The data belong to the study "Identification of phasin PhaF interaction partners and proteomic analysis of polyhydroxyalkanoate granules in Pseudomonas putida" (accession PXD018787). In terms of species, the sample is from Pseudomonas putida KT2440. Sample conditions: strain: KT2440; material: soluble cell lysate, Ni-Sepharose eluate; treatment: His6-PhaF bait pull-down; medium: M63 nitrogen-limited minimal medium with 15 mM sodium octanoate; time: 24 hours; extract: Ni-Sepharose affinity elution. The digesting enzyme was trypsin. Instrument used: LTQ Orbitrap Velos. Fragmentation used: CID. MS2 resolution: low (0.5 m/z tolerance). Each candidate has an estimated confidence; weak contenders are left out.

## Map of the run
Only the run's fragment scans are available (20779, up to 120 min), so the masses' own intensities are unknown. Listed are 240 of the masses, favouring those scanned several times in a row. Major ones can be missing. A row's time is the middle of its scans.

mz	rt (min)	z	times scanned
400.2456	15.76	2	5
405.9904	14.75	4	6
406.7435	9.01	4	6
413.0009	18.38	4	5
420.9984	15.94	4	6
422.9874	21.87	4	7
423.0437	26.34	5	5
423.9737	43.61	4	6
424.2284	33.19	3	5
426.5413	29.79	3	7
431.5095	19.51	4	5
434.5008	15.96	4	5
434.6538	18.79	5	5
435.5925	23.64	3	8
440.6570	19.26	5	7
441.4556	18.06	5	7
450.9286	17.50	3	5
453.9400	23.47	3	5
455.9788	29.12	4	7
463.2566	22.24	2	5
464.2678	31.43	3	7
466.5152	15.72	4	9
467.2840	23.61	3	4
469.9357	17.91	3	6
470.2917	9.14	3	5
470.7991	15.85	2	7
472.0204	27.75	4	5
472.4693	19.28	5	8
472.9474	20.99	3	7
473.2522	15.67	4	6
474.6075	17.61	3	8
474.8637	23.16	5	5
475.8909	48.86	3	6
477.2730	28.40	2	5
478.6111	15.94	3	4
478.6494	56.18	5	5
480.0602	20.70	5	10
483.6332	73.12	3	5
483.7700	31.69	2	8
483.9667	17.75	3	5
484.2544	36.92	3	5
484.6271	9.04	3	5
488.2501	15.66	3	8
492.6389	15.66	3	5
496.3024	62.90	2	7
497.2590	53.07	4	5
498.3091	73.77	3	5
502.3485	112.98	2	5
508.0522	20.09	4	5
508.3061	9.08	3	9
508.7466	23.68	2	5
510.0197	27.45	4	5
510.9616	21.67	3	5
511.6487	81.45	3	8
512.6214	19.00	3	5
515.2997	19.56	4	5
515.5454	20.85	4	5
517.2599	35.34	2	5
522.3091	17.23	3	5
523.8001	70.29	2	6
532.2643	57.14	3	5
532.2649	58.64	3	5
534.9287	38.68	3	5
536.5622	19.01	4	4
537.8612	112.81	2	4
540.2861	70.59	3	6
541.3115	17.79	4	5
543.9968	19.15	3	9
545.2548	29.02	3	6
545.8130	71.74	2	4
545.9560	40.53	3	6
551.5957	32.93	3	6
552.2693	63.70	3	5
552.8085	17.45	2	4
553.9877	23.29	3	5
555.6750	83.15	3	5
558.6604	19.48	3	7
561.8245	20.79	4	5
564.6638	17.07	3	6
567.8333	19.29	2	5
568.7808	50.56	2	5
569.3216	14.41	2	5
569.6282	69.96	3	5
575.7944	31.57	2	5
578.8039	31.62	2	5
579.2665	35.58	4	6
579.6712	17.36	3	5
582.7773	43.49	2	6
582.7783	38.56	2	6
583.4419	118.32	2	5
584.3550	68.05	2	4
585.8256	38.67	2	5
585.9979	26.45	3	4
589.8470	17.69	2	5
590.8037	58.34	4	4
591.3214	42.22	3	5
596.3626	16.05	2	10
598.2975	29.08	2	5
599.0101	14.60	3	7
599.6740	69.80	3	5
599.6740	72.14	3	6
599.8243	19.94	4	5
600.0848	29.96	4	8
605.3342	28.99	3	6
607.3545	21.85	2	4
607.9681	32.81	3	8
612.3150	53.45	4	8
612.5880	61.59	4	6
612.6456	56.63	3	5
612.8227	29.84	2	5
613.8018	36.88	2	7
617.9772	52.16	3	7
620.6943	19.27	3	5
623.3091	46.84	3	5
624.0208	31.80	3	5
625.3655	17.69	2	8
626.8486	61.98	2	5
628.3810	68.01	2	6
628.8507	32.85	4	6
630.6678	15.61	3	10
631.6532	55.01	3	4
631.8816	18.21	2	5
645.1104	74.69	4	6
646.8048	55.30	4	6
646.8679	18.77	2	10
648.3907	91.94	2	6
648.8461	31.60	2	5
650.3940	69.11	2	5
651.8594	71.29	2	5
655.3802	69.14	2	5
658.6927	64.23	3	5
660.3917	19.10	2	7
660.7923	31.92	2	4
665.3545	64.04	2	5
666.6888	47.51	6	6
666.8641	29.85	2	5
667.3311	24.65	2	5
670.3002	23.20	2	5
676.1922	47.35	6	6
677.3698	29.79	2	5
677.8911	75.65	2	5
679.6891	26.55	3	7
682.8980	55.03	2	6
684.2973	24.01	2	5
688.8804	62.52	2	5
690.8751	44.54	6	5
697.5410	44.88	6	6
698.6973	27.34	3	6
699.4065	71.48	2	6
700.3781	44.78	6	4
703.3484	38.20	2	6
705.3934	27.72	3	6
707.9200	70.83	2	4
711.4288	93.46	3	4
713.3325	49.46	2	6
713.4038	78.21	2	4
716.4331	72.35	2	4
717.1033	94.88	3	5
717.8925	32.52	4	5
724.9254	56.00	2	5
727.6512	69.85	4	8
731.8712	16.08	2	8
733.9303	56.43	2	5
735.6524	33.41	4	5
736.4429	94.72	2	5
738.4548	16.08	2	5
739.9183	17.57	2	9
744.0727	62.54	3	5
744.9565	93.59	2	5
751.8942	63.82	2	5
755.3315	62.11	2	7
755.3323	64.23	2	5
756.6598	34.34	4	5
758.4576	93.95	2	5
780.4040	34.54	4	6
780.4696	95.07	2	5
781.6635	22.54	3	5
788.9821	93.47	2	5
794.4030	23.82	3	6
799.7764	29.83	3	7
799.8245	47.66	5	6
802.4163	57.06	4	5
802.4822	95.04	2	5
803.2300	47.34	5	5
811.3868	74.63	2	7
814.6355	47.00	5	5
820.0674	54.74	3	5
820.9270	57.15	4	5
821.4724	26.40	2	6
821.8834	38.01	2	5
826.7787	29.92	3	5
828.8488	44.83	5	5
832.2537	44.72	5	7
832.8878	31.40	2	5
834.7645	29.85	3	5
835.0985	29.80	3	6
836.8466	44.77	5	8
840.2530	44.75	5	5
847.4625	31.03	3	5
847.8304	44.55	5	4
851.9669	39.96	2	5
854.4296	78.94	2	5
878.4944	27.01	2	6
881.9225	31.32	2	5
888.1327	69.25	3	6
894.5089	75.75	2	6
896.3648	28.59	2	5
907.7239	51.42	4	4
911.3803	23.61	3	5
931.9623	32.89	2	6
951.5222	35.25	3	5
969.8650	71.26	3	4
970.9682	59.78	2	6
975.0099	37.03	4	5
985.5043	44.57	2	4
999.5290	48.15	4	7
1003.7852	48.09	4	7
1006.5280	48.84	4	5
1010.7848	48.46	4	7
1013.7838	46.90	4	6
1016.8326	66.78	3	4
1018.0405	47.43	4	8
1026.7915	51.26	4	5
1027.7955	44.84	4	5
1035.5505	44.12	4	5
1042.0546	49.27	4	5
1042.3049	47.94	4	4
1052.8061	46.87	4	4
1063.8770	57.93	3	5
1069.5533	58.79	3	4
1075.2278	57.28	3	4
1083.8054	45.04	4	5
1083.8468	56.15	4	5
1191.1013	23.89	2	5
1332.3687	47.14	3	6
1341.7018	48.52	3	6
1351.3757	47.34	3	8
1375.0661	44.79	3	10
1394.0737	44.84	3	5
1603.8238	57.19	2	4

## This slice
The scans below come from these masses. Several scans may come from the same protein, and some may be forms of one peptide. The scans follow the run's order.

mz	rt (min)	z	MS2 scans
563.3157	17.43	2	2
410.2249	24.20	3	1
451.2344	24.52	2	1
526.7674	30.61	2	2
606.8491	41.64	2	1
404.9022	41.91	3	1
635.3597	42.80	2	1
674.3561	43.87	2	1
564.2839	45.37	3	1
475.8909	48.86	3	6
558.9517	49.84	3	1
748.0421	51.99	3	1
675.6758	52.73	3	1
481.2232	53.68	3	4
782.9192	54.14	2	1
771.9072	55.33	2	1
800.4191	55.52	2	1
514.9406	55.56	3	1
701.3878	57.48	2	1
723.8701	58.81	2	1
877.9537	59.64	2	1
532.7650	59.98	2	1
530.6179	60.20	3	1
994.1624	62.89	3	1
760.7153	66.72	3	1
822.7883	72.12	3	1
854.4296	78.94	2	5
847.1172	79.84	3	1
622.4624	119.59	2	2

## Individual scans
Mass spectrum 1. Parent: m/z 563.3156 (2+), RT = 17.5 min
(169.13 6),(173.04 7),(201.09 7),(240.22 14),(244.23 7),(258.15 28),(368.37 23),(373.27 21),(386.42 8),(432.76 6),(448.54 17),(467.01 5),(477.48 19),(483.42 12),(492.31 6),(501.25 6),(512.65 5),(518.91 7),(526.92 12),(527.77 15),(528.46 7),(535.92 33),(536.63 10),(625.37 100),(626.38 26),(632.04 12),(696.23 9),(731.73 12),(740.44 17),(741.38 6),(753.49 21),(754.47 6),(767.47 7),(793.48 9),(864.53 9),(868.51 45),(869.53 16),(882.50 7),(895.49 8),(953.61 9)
Peptide: ADKAPAKAEPK
Confidence: 95%
Protein: Tryptophan 2-monooxygenase (PP_4983, Q88D45)
Peak labels:
- y2, 244.23
- y3, 373.27
- y7, 740.44
- y10(2+), 527.77
- b4, 386.42
- b5, 483.42
- b8, 753.49
- b9, 882.50
- y8-H2O, 793.48
- y10-H2O(2+), 518.91
- b2-H2O, 169.13
- b9-H2O, 864.53
- b4-H2O or b8-H2O(2+), 368.37
- y7 iso1, 741.38
- b8 iso1, 754.47

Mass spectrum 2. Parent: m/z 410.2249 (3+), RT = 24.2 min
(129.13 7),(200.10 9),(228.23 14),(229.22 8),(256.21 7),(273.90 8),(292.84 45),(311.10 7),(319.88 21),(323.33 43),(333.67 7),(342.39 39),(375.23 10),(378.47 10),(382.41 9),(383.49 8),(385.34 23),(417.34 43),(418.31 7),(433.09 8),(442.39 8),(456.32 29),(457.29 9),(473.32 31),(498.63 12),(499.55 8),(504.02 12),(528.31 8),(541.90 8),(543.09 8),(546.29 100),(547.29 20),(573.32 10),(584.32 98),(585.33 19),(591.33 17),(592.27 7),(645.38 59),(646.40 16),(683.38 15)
Peptide: RVEAQVEAQAK
Confidence: 99%
Protein: Outer membrane porin F (oprF, Q88L46)
Peak labels:
- y4, 417.34
- y5, 546.29
- y5(2+), 273.90
- y6, 645.38
- y6(2+), 323.33
- b2, 256.21
- b3, 385.34
- b4, 456.32
- b5, 584.32
- b5(2+), 292.84
- b6, 683.38
- b6(2+), 342.39
- b8(2+), 442.39
- b10(2+), 541.90
- a2, 228.23
- y4 iso1, 418.31
- b4 iso1, 457.29
- y5 iso1, 547.29
- b5 iso1, 585.33
- y6 iso1, 646.40

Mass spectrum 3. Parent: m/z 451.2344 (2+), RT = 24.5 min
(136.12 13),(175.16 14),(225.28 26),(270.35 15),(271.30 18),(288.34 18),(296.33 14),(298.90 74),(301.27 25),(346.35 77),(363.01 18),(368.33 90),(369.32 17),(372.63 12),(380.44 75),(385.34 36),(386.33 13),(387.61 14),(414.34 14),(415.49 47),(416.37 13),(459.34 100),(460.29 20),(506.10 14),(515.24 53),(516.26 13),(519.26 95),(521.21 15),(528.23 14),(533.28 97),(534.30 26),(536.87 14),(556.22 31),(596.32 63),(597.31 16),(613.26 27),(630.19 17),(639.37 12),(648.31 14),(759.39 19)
Peptide: AAYHLGNR
Confidence: 99%
Protein: Urease accessory protein UreE (ureE, Q88J03)
Peak labels:
- y1, 175.16
- y3, 346.35
- y4, 459.34
- y5, 596.32
- y5(2+), 298.90
- y6, 759.39
- y6(2+), 380.44
- b5, 556.22
- b6, 613.26
- immonium Y, 136.12
- y4 iso1, 460.29
- y5 iso1, 597.31

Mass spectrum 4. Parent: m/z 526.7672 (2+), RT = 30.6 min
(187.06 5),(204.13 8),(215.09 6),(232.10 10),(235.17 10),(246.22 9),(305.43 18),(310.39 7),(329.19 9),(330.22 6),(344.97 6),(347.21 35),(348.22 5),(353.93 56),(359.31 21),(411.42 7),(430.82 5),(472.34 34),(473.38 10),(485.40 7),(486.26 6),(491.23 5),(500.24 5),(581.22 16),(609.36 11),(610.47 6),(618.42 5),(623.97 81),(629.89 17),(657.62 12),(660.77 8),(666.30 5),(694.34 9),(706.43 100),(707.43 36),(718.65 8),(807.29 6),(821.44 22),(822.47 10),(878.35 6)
Peptide: C[Carbamidomethyl]ADPHLLAR
Confidence: 99%
Protein: Urease accessory protein UreE (ureE, Q88J03)
Peak labels:
- y2, 246.22
- y3, 359.31
- y4, 472.34
- y5, 609.36
- y5(2+), 305.43
- y6, 706.43
- y6(2+), 353.93
- y7, 821.44
- y7(2+), 411.42
- b2, 232.10
- b3, 347.21
- b5, 581.22
- b6, 694.34
- b7, 807.29
- b8, 878.35
- b2-NH3, 215.09
- b3-H2O, 329.19
- a2, 204.13
- a6, 666.30
- y4 iso1, 473.38
- y5 iso1, 610.47
- y6 iso1, 707.43
- y7 iso1, 822.47

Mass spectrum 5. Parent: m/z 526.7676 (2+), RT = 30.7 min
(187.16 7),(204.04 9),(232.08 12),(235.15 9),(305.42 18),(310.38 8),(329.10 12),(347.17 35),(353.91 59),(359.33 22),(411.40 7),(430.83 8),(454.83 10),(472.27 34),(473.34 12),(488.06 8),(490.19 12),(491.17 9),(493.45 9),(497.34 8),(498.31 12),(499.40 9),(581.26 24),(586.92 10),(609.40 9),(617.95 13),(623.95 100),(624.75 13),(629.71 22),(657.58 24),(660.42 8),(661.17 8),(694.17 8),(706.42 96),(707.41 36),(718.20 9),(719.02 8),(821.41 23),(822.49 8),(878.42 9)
Same precursor as scan 4 and at about the same time. The peaks in common include scan 4's y3, y4, y5, y5(2+), y6, y6(2+), y7 and y7(2+).
Peptide: C[Carbamidomethyl]ADPHLLAR
Confidence: 99%
Protein: Urease accessory protein UreE (ureE, Q88J03)
Peak labels:
- y3, 359.33
- y4, 472.27
- y5, 609.40
- y5(2+), 305.42
- y6, 706.42
- y6(2+), 353.91
- y7, 821.41
- y7(2+), 411.40
- b2, 232.08
- b3, 347.17
- b5, 581.26
- b6, 694.17
- b8, 878.42
- b3-H2O, 329.10
- a2, 204.04
- y4 iso1, 473.34
- y6 iso1, 707.41
- y7 iso1, 822.49

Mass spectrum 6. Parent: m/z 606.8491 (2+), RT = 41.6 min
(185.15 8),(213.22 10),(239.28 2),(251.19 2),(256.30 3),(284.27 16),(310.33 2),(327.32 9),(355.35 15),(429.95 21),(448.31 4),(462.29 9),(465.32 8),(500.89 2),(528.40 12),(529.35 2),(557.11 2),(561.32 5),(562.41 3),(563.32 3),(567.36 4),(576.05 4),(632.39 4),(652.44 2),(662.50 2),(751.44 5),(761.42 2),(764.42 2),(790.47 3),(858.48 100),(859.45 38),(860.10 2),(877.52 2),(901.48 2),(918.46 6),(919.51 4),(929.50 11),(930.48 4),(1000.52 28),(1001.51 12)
Peptide: VLAAPEAVSTVR
Confidence: 99%
Protein: Urease accessory protein UreE (ureE, Q88J03)
Peak labels:
- y4, 462.29
- y5, 561.32
- y6, 632.39
- y7, 761.42
- y8, 858.48
- y8(2+), 429.95
- y9, 929.50
- y9(2+), 465.32
- y10, 1000.52
- b2, 213.22
- b3, 284.27
- b4, 355.35
- b7, 652.44
- b8, 751.44
- a2, 185.15
- a4, 327.32
- y8 iso1, 859.45
- y9 iso1, 930.48
- y10 iso1, 1001.51

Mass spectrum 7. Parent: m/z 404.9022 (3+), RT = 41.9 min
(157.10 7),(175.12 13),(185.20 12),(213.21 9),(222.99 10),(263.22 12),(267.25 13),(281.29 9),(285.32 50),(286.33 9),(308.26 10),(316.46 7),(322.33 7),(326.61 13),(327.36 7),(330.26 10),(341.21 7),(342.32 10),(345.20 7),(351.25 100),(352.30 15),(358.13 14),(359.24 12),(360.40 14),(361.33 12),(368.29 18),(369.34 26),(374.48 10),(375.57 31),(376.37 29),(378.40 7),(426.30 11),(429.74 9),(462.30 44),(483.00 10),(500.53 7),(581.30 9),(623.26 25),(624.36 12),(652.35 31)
Same neutral mass as scan 6, in a different charge state and at about the same time. Shared peaks include scan 6's b2, b7, y4 and y8(2+).
Peptide: VLAAPEAVSTVR
Confidence: 99%
Protein: Urease accessory protein UreE (ureE, Q88J03)
Peak labels:
- y1, 175.12
- y4, 462.30
- y5(2+), 281.29
- y8(2+), 429.74
- b2, 213.21
- b6, 581.30
- b7, 652.35
- b7(2+), 326.61
- y1-H2O, 157.10
- a2, 185.20

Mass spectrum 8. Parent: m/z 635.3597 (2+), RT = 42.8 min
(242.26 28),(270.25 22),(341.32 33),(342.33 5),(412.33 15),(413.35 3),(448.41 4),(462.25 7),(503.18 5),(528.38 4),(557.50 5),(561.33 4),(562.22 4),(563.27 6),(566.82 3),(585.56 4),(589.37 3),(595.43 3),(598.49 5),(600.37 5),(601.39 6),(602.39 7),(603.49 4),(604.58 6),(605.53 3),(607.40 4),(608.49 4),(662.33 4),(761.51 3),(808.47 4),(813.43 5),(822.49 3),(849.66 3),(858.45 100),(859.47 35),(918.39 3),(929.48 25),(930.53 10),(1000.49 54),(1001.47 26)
Relative to scan 6, this peptide measures about 57.02 Da heavier. Recurring here: that scan's y4, y5, y7, y8, y9 and y10. Moved by the same mass: scan 6's b2 to 270.25, b3 to 341.32, b4 to 412.33, b8 to 808.47.
Peptide: [Carbamidomethyl]-VLAAPEAVSTVR
Confidence: 65%
Also possible: anything else (prob. 35%)
Protein: Urease accessory protein UreE (ureE, Q88J03), if the peptide is right
Peak labels:
- y4, 462.25
- y5, 561.33
- y7, 761.51
- y8, 858.45
- y9, 929.48
- y10, 1000.49
- y11(2+), 557.50
- b2, 270.25
- b3, 341.32
- b4, 412.33
- b8, 808.47
- a2, 242.26
- b4 iso1, 413.35
- y8 iso1, 859.47
- y9 iso1, 930.53
- y10 iso1, 1001.47

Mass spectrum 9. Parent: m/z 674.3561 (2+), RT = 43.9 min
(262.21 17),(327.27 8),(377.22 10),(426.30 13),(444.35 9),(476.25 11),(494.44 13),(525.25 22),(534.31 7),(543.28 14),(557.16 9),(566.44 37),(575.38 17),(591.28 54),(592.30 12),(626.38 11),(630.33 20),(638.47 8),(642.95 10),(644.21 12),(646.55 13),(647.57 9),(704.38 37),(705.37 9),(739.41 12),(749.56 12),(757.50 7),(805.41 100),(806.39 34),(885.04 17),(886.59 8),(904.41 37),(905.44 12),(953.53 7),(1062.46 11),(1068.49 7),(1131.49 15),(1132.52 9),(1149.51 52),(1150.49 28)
Peptide: VVSGTVTLDVDSR
Confidence: 99%
Protein: Urease accessory protein UreE (ureE, Q88J03)
Peak labels:
- y2, 262.21
- y3, 377.22
- y4, 476.25
- y5, 591.28
- y6, 704.38
- y7, 805.41
- y8, 904.41
- y10, 1062.46
- y11, 1149.51
- y11(2+), 575.38
- b5, 444.35
- b6, 543.28
- b7, 644.21
- b8, 757.50
- y8-H2O, 886.59
- y11-H2O, 1131.49
- y11-H2O(2+), 566.44
- b5-H2O, 426.30
- b6-H2O, 525.25
- b7-H2O, 626.38
- b8-H2O, 739.41
- b10-H2O, 953.53
- b11-H2O, 1068.49
- y5 iso1, 592.30
- y6 iso1, 705.37
- y7 iso1, 806.39
- y8 iso1, 905.44
- y11 iso1, 1150.49

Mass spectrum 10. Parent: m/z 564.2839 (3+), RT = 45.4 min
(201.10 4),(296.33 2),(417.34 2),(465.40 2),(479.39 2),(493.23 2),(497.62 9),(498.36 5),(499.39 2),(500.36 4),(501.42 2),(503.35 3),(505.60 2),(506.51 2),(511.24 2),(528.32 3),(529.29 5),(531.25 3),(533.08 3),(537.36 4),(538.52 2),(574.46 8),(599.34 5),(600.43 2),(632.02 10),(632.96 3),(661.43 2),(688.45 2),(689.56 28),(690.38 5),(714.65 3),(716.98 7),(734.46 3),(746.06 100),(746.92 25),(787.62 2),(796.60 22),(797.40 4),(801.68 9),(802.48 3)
Peptide: VTLDDGREAGLM[Oxidation]LER
Confidence: 99%
Protein: Urease accessory protein UreE (ureE, Q88J03)
Peak labels:
- y6, 734.46
- y10(2+), 574.46
- y11(2+), 632.02
- y12(2+), 689.56
- y13(2+), 746.06
- y13(3+), 497.62
- y14(2+), 796.60
- b2, 201.10
- b9(2+), 479.39

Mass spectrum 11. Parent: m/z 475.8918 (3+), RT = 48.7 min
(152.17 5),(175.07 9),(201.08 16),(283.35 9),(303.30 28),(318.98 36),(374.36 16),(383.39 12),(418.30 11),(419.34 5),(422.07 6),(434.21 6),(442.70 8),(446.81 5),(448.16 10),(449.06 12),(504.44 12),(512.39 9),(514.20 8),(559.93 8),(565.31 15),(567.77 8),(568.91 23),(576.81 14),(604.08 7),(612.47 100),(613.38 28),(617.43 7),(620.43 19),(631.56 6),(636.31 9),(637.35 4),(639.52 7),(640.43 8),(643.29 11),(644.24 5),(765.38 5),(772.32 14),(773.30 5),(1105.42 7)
Peptide: VFGDDASGYLEPR
Confidence: 90%
Protein: Lipoprotein (PP_5648, A0A140FWK0)
Peak labels:
- y1, 175.07
- y3(2+), 201.08
- y4, 514.20
- y8(2+), 446.81
- b6(2+), 303.30
- y10-NH3, 1105.42
- b11-H2O(2+), 568.91
- b12-H2O(2+), 617.43
- b9-H2O(2+) or b9-NH3(2+), 448.16
- y9(2+) or b10-H2O(2+), 504.44

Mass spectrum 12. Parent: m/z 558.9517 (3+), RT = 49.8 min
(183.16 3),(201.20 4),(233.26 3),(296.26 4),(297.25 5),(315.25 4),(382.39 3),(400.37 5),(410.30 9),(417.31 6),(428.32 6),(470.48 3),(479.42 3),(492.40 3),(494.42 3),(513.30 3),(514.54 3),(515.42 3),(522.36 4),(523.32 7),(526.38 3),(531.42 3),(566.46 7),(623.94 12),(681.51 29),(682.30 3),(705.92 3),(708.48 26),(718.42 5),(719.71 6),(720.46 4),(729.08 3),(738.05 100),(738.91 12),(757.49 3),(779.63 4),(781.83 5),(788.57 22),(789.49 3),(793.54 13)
Relative to scan 10, this peptide measures about 16.00 Da lighter. Recurring here: that scan's b2 and b9(2+). Shifted by that mass, divided by the ion's charge: scan 10's y6 to 718.42, y10(2+) to 566.46, y11(2+) to 623.94, y12(2+) to 681.51, y13(2+) to 738.05.
Peptide: VTLDDGREAGLMLER
Confidence: 99%
Protein: Urease accessory protein UreE (ureE, Q88J03)
Peak labels:
- y3, 417.31
- y6, 718.42
- y10(2+), 566.46
- y11(2+), 623.94
- y12(2+), 681.51
- y13(2+), 738.05
- y14(2+), 788.57
- b2, 201.20
- b7, 757.49
- b9(2+), 479.42
- y11-H2O(3+), 410.30
- b2-H2O, 183.16
- b3-H2O, 296.26

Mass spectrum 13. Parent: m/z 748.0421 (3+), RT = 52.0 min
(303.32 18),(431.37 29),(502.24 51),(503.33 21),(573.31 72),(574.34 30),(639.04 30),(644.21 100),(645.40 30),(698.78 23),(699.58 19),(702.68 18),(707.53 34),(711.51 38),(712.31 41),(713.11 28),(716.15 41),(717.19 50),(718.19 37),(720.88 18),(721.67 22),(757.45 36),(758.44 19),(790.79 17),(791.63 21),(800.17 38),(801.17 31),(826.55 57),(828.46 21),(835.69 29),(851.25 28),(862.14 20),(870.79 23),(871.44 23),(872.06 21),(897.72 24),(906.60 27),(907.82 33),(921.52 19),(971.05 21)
Peptide: TYSVHAAALEADGQALAAAQQR
Confidence: 90%
Protein: Lipoprotein (PP_1325, Q88N87)
Peak labels:
- y2, 303.32
- y3, 431.37
- y4, 502.24
- y5, 573.31
- y6, 644.21
- y7, 757.45
- y8, 828.46
- y14(2+), 721.67
- b16(2+), 800.17
- b17(2+), 835.69
- b18(2+), 870.79
- b19(2+), 906.60
- b14-H2O(2+), 698.78
- b17-H2O(2+), 826.55
- b18-H2O(2+), 862.14
- b7-H2O or y14-H2O(2+), 712.31
- y4 iso1, 503.33
- y5 iso1, 574.34
- y6 iso1, 645.40
- y7 iso1, 758.44

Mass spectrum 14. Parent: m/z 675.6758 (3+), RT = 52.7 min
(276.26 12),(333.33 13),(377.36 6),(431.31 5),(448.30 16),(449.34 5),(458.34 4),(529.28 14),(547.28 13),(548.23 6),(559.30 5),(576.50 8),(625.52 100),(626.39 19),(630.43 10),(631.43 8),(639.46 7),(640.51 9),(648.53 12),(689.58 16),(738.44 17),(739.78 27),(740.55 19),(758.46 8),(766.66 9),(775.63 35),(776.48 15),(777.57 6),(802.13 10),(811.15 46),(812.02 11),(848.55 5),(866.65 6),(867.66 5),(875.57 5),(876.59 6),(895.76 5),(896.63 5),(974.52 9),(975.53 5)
Peptide: AYGIAATGAPPMSVPHLDTR
Confidence: 99%
Protein: Probable malate:quinone oxidoreductase 3 (mqo3, Q88IS4)
Peak labels:
- y2, 276.26
- y6, 738.44
- y11(2+), 625.52
- y13(2+), 689.58
- y14(2+), 739.78
- y15(2+), 775.63
- y16(2+), 811.15
- b6, 547.28
- b7, 648.53
- b18(2+), 875.57
- y15-H2O(2+), 766.66
- y16-H2O(2+), 802.13
- b5-H2O, 458.34
- b6-H2O, 529.28
- b7-H2O, 630.43
- b9-H2O, 758.46
- b18-H2O(2+), 866.65
- a4, 377.36
- a5, 448.30
- b6 iso1, 548.23

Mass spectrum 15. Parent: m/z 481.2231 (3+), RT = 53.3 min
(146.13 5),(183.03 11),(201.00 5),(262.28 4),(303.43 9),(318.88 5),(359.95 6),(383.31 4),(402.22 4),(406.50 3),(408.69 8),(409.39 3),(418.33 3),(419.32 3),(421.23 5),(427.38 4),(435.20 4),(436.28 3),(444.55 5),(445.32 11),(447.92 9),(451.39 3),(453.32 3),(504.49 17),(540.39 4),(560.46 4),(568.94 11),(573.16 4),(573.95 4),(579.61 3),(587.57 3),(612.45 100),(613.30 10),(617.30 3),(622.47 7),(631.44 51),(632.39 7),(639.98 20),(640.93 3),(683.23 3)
Peptide: unassigned

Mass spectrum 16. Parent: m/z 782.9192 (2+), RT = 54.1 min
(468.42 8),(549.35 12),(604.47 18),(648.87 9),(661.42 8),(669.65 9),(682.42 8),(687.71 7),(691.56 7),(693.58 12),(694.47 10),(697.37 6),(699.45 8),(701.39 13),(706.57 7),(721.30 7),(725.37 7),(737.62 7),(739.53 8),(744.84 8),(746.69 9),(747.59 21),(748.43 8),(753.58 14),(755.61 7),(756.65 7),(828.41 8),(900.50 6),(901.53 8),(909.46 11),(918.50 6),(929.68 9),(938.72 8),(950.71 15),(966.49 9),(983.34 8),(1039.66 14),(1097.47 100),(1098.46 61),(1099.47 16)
Peptide: LILQPTAEANFYGK
Confidence: 90%
Protein: Copper resistance protein B (copB-II, Q88C04)
Peak labels:
- y6, 699.45
- y7, 828.41
- y10, 1097.47
- y10(2+), 549.35
- b4, 468.42
- b7, 737.62
- y6-NH3, 682.42
- y10 iso1, 1098.46

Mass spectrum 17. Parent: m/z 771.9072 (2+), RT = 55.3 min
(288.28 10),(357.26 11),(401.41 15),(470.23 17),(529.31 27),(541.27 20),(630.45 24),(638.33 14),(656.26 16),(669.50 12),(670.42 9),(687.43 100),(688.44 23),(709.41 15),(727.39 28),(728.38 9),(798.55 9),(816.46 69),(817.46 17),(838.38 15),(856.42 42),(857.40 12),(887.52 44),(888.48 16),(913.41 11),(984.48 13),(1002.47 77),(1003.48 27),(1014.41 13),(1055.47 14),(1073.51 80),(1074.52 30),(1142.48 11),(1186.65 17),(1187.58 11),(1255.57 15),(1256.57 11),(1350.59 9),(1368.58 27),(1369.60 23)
Peptide: GGELLADAEGTQLIR
Confidence: 99%
Protein: Urease accessory protein UreE (ureE, Q88J03)
Peak labels:
- y2, 288.28
- y3, 401.41
- y4, 529.31
- y5, 630.45
- y6, 687.43
- y7, 816.46
- y8, 887.52
- y9, 1002.47
- y10, 1073.51
- y11, 1186.65
- b4, 357.26
- b5, 470.23
- b6, 541.27
- b7, 656.26
- b8, 727.39
- b9, 856.42
- b10, 913.41
- b11, 1014.41
- b12, 1142.48
- b13, 1255.57
- b14, 1368.58
- y9-H2O, 984.48
- y10-H2O, 1055.47
- b7-H2O, 638.33
- b8-H2O, 709.41
- b9-H2O, 838.38
- b14-H2O, 1350.59
- y6 iso1, 688.44
- b8 iso1, 728.38
- y7 iso1, 817.46
- b9 iso1, 857.40
- y8 iso1, 888.48
- y9 iso1, 1003.48
- y10 iso1, 1074.52
- y11 iso1, 1187.58
- b13 iso1, 1256.57
- b14 iso1, 1369.60

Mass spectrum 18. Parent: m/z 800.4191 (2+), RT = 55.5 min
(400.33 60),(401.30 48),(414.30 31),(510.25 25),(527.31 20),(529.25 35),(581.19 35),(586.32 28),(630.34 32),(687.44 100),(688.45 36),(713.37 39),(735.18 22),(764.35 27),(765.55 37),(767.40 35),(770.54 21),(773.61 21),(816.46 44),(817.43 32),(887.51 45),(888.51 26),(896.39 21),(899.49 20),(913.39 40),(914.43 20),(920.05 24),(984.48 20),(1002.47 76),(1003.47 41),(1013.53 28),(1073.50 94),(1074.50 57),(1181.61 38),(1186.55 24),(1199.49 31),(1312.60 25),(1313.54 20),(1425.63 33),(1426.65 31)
Peptide: GGE[Carbamidomethyl]LLADAEGTQLIR
Confidence: 45%
Also possible: [Carbamidomethyl]-GGELLADAEGTQLIR (prob. 20%); anything else (prob. 35%)
Protein: Urease accessory protein UreE (ureE, Q88J03), if the peptide is right
Peak labels (best match):
- y4, 529.25
- y5, 630.34
- y6, 687.44
- y7, 816.46
- y8, 887.51
- y9, 1002.47
- y10, 1073.50
- y11, 1186.55
- b4, 414.30
- b5, 527.31
- b7, 713.37
- b9, 913.39
- b12, 1199.49
- b13, 1312.60
- b14, 1425.63
- y9-H2O, 984.48
- b5-NH3, 510.25
- b12-H2O, 1181.61
- y6 iso1, 688.45
- y8 iso1, 888.51
- b9 iso1, 914.43
- y9 iso1, 1003.47
- y10 iso1, 1074.50
- b13 iso1, 1313.54
- b14 iso1, 1426.65

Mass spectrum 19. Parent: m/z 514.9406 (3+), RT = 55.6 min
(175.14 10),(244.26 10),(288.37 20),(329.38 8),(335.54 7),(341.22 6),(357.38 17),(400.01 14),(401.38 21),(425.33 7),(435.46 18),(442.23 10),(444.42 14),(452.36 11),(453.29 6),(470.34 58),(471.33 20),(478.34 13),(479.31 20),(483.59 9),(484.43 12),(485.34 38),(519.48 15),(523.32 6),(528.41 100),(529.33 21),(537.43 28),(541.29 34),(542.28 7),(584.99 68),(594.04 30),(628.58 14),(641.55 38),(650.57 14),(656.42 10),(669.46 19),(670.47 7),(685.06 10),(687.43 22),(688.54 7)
The same neutral mass as scan 17, at another charge and at about the same time. Shared peaks include scan 17's b4, b5, b6, b7, y2, y3 and y6.
Peptide: GGELLADAEGTQLIR
Confidence: 99%
Protein: Urease accessory protein UreE (ureE, Q88J03)
Peak labels:
- y1, 175.14
- y2, 288.37
- y3, 401.38
- y6, 687.43
- y8(2+), 444.42
- y10(2+), 537.43
- y11(2+), 594.04
- y12(2+), 650.57
- b3, 244.26
- b4, 357.38
- b5, 470.34
- b6, 541.29
- b7, 656.42
- b13(2+), 628.58
- b14(2+), 685.06
- y6-H2O, 669.46
- b5-H2O, 452.36
- b6-H2O, 523.32
- b5 iso1, 471.33
- b6 iso1, 542.28
- y6 iso1, 688.54

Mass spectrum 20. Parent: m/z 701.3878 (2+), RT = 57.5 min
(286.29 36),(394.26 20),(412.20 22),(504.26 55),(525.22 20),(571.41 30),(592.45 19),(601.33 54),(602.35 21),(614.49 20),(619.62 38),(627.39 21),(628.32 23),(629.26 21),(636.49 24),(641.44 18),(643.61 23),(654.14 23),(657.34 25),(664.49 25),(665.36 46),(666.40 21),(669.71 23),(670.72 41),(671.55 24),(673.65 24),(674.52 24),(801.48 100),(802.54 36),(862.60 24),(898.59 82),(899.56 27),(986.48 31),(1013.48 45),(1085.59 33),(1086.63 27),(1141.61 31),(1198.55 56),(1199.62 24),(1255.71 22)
Peptide: LFKDPSIGQVLGQ
Confidence: 99%
Protein: Lipoprotein (PP_0753, Q88PU5)
Peak labels:
- y8, 801.48
- y9, 898.59
- y10, 1013.48
- y11, 1141.61
- y11(2+), 571.41
- b4, 504.26
- b9, 986.48
- b10, 1085.59
- b11, 1198.55
- b12, 1255.71
- b12(2+), 628.32
- y6 or b5, 601.33
- y8 iso1, 802.54
- y9 iso1, 899.56
- b10 iso1, 1086.63
- b11 iso1, 1199.62

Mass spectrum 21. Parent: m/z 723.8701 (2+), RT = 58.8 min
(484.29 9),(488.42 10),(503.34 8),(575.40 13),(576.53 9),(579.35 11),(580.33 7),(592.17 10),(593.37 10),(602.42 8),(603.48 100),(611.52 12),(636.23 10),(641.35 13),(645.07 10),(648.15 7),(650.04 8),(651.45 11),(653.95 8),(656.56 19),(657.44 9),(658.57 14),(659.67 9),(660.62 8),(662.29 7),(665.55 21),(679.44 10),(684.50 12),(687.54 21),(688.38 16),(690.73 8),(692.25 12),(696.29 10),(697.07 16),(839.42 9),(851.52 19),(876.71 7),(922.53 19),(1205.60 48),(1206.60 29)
Peptide: QLPWAEFSGGQVK
Confidence: 99%
Protein: Lipoprotein (PP_1325, Q88N87)
Peak labels:
- y5, 488.42
- y6, 575.40
- y8, 851.52
- y9, 922.53
- y11, 1205.60
- y11(2+), 603.48
- b5-NH3, 579.35
- y11 iso1, 1206.60

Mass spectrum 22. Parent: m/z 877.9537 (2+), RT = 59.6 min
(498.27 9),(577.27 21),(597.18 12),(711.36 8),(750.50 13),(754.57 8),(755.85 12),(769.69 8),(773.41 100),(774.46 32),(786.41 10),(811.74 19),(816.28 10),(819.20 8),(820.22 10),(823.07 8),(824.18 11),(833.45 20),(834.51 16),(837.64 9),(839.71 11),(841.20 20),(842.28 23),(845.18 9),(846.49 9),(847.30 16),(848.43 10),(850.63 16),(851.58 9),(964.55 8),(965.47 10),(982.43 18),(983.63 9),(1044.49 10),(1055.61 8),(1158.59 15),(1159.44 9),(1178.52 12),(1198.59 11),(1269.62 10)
Peptide: VVAVDINN[Deamidated]GVPVWESR
Confidence: 80%
Also possible: anything else (prob. 20%)
Protein: Outer membrane protein assembly factor BamB (bamB, Q88PJ4), if the peptide is right
Peak labels:
- y4, 577.27
- y6, 773.41
- y9, 1044.49
- y10, 1158.59
- b6, 597.18
- b7, 711.36
- b10, 982.43
- b12, 1178.52
- b10-H2O, 964.55
- b10-NH3, 965.47
- y6 iso1, 774.46
- y10 iso1, 1159.44

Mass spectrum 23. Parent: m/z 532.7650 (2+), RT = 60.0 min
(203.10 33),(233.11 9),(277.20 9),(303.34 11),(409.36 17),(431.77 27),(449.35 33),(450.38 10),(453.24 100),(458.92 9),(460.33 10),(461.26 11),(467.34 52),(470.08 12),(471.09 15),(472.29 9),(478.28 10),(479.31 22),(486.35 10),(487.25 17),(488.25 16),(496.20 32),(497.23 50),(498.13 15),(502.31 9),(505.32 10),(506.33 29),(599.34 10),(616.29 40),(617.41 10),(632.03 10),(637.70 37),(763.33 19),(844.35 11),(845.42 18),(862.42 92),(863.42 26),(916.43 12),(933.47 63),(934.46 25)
Peptide: ATAENEFVAL
Confidence: 99%
Peak labels:
- y2, 203.10
- y4, 449.35
- b5, 487.25
- b6, 616.29
- b7, 763.33
- b8, 862.42
- b9, 933.47
- b6-NH3, 599.34
- b8-H2O, 844.35
- b8-NH3, 845.42
- b9-NH3, 916.43
- y4 iso1, 450.38
- b6 iso1, 617.41
- b8 iso1, 863.42
- b9 iso1, 934.46

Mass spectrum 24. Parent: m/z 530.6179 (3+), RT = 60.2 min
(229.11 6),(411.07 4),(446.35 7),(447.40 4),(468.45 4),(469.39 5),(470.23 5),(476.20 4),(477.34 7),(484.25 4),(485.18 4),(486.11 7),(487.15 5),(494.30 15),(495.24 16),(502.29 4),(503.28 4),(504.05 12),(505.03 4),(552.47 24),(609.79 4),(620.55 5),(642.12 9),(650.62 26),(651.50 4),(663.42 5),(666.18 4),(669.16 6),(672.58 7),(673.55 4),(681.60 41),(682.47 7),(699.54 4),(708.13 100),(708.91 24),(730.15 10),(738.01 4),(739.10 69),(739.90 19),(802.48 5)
Peptide: no reliable match

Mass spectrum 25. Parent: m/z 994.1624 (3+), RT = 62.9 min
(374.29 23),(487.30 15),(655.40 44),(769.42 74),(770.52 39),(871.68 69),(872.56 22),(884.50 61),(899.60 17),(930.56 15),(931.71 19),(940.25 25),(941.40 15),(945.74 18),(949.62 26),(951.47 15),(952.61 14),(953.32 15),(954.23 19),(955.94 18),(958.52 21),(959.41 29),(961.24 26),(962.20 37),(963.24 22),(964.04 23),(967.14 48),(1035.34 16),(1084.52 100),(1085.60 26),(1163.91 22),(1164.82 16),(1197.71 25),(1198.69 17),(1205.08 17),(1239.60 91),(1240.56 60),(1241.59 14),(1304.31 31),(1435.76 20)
Peptide: SGIDEAKNYGGFPVGGSFLVTDNPAIAQR
Confidence: 90%
Protein: Probable malate:quinone oxidoreductase 3 (mqo3, Q88IS4)
Peak labels:
- y3, 374.29
- y4, 487.30
- y6, 655.40
- y7, 769.42
- y8, 884.50
- y10, 1084.52
- y11, 1197.71
- y17(2+), 871.68
- y23(2+), 1205.08
- b12, 1239.60
- b14, 1435.76
- b23(2+), 1163.91
- b26(2+), 1304.31
- y7 iso1, 770.52
- y10 iso1, 1085.60
- y11 iso1, 1198.69
- b12 iso1, 1240.56

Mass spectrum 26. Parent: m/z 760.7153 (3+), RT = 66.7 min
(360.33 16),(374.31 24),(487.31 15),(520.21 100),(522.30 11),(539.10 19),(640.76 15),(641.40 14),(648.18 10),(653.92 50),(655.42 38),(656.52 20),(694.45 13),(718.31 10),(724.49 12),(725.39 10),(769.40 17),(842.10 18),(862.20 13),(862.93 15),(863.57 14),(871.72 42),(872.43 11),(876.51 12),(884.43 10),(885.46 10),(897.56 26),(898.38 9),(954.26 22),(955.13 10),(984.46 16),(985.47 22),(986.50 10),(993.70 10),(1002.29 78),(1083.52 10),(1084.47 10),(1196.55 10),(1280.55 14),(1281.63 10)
Against scan 25, the neutral mass is about 700.34 Da lighter. Shared peaks include scan 25's y3, y4, y6, y7, y8, y10 and y17(2+). Moved by the same mass, divided by the ion's charge: scan 25's b12 to 539.10 (b5 here), b26(2+) to 954.26 (b19(2+) here).
Peptide: NYGGFPVGGSFLVTDNPAIAQR
Confidence: 90%
Protein: Probable malate:quinone oxidoreductase 3 (mqo3, Q88IS4)
Peak labels:
- y3, 374.31
- y4, 487.31
- y6, 655.42
- y7, 769.40
- y8, 884.43
- y9, 985.47
- y10, 1084.47
- y17(2+), 871.72
- y20(2+), 1002.29
- b5, 539.10
- b12, 1196.55
- b13(2+), 648.18
- b17(2+), 862.20
- b18(2+), 897.56
- b19(2+), 954.26
- b7-NH3, 718.31
- b11 or y21(2+), 1083.52
- y6 iso1, 656.52
- y9 iso1, 986.50

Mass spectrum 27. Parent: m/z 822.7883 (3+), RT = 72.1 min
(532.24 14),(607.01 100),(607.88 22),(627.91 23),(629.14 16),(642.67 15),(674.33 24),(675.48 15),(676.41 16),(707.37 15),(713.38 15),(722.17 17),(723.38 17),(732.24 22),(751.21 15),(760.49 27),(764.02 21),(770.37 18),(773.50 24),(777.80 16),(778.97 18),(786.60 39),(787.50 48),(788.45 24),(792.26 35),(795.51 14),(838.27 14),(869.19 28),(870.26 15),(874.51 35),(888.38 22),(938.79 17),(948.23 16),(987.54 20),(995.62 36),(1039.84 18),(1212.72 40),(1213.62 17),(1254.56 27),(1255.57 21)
Peptide: LLGFTPTPNAGNAPQLTVTLAELK
Confidence: 90%
Protein: Lipoprotein (PP_0753, Q88PU5)
Peak labels:
- y6, 674.33
- y7, 773.50
- y8, 874.51
- y9, 987.54
- y11, 1212.72
- y11(2+), 607.01
- y12(2+), 642.67
- y17(2+), 869.19
- b5, 532.24
- b13, 1254.56
- b13(2+), 627.91
- b14(2+), 676.41
- b21(2+), 1039.84
- y11 iso1, 1213.62
- b13 iso1, 1255.57

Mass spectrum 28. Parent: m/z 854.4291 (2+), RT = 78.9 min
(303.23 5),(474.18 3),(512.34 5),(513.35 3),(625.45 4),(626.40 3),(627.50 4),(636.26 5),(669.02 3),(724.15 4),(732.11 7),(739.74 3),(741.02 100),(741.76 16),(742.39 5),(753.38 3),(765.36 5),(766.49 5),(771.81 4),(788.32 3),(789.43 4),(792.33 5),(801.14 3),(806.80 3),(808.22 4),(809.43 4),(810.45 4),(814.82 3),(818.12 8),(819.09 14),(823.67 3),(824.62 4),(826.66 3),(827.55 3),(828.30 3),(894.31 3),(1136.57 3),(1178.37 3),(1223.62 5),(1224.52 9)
Peptide: not identified

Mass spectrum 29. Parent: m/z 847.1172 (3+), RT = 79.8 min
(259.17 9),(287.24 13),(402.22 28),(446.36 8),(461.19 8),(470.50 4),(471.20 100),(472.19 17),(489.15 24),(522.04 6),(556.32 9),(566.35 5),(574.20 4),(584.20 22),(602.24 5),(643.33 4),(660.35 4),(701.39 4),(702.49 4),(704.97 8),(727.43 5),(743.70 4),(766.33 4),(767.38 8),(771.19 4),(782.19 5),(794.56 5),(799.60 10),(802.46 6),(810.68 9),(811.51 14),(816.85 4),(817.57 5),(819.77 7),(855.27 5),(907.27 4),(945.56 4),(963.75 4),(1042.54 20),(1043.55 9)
Peptide: DGSIAGLLGASPGASTAAPIMLDVLNK
Confidence: 90%
Protein: Probable malate:quinone oxidoreductase 3 (mqo3, Q88IS4)
Peak labels:
- y6, 701.39
- y8, 945.56
- y9, 1042.54
- y12(2+), 643.33
- y16(2+), 799.60
- y19(2+), 907.27
- y20(2+), 963.75
- b8, 727.43
- b10, 855.27
- b14(2+), 584.20
- b9-H2O, 766.33
- b17-H2O(2+), 704.97
- y9 iso1, 1043.55

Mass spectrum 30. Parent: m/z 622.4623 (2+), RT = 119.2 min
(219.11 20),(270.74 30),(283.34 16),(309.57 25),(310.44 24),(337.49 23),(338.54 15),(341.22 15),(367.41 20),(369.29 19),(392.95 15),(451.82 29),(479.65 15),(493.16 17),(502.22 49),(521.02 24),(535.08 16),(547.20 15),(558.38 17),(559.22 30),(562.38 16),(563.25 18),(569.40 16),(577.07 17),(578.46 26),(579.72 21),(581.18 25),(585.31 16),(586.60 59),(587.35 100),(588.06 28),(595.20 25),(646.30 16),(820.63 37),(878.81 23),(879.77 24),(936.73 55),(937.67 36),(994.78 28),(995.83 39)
Peptide: no peptide assigned

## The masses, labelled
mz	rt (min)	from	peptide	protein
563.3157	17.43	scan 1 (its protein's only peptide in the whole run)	ADKAPAKAEPK	Tryptophan 2-monooxygenase (Q88D45) (rests on one peptide)
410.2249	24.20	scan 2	RVEAQVEAQAK	oprF
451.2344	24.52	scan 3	AAYHLGNR	ureE
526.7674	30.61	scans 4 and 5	C[Carbamidomethyl]ADPHLLAR	ureE
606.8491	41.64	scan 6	VLAAPEAVSTVR	ureE
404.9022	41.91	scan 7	VLAAPEAVSTVR	ureE
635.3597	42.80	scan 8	[Carbamidomethyl]-VLAAPEAVSTVR (uncertain)	ureE, if the peptide is right
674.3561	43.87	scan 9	VVSGTVTLDVDSR	ureE
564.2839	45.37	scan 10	VTLDDGREAGLM[Oxidation]LER	ureE
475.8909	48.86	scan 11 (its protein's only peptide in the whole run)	VFGDDASGYLEPR	Lipoprotein (A0A140FWK0) (rests on one peptide)
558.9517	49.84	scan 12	VTLDDGREAGLMLER	ureE
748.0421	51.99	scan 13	TYSVHAAALEADGQALAAAQQR	Lipoprotein (Q88N87)
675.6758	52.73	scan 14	AYGIAATGAPPMSVPHLDTR	mqo3
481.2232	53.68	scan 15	not assigned	-
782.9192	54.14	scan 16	LILQPTAEANFYGK	copB-II
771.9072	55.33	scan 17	GGELLADAEGTQLIR	ureE
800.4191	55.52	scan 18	GGE[Carbamidomethyl]LLADAEGTQLIR (only a guess)	ureE, if the peptide is right
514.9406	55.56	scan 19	GGELLADAEGTQLIR	ureE
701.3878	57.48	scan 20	LFKDPSIGQVLGQ	Lipoprotein (Q88PU5)
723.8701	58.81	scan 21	QLPWAEFSGGQVK	Lipoprotein (Q88N87)
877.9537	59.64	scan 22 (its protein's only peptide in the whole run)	VVAVDINN[Deamidated]GVPVWESR (uncertain)	bamB, if the peptide is right (rests on one peptide)
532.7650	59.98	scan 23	ATAENEFVAL	-
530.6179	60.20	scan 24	not assigned	-
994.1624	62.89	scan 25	SGIDEAKNYGGFPVGGSFLVTDNPAIAQR	mqo3
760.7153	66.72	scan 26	NYGGFPVGGSFLVTDNPAIAQR	mqo3
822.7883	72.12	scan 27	LLGFTPTPNAGNAPQLTVTLAELK	Lipoprotein (Q88PU5)
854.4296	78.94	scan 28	not assigned	-
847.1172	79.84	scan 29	DGSIAGLLGASPGASTAAPIMLDVLNK	mqo3
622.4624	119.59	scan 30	not assigned	-

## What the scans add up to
- Scans 3, 4, 5, 6, 7, 9, 10, 12, 17 and 19: 6 peptides of Urease accessory protein UreE (ureE, Q88J03). These scans cover residues 15-27, 34-48 and 54-97 of its 167 residues. Scans 8 and 18 may belong here too.
- Scans 13 and 21: 2 peptides of Lipoprotein (PP_1325, Q88N87). These scans cover residues 135-156 and 586-598 of its 605 residues.
- Scans 14, 25, 26 and 29: 4 peptides of Probable malate:quinone oxidoreductase 3 (mqo3, Q88IS4). These scans cover residues 277-305, 310-329 and 444-470 of its 539 residues.
- Scans 20 and 27: 2 peptides of Lipoprotein (PP_0753, Q88PU5). These scans cover residues 93-116 and 182-194 of its 194 residues.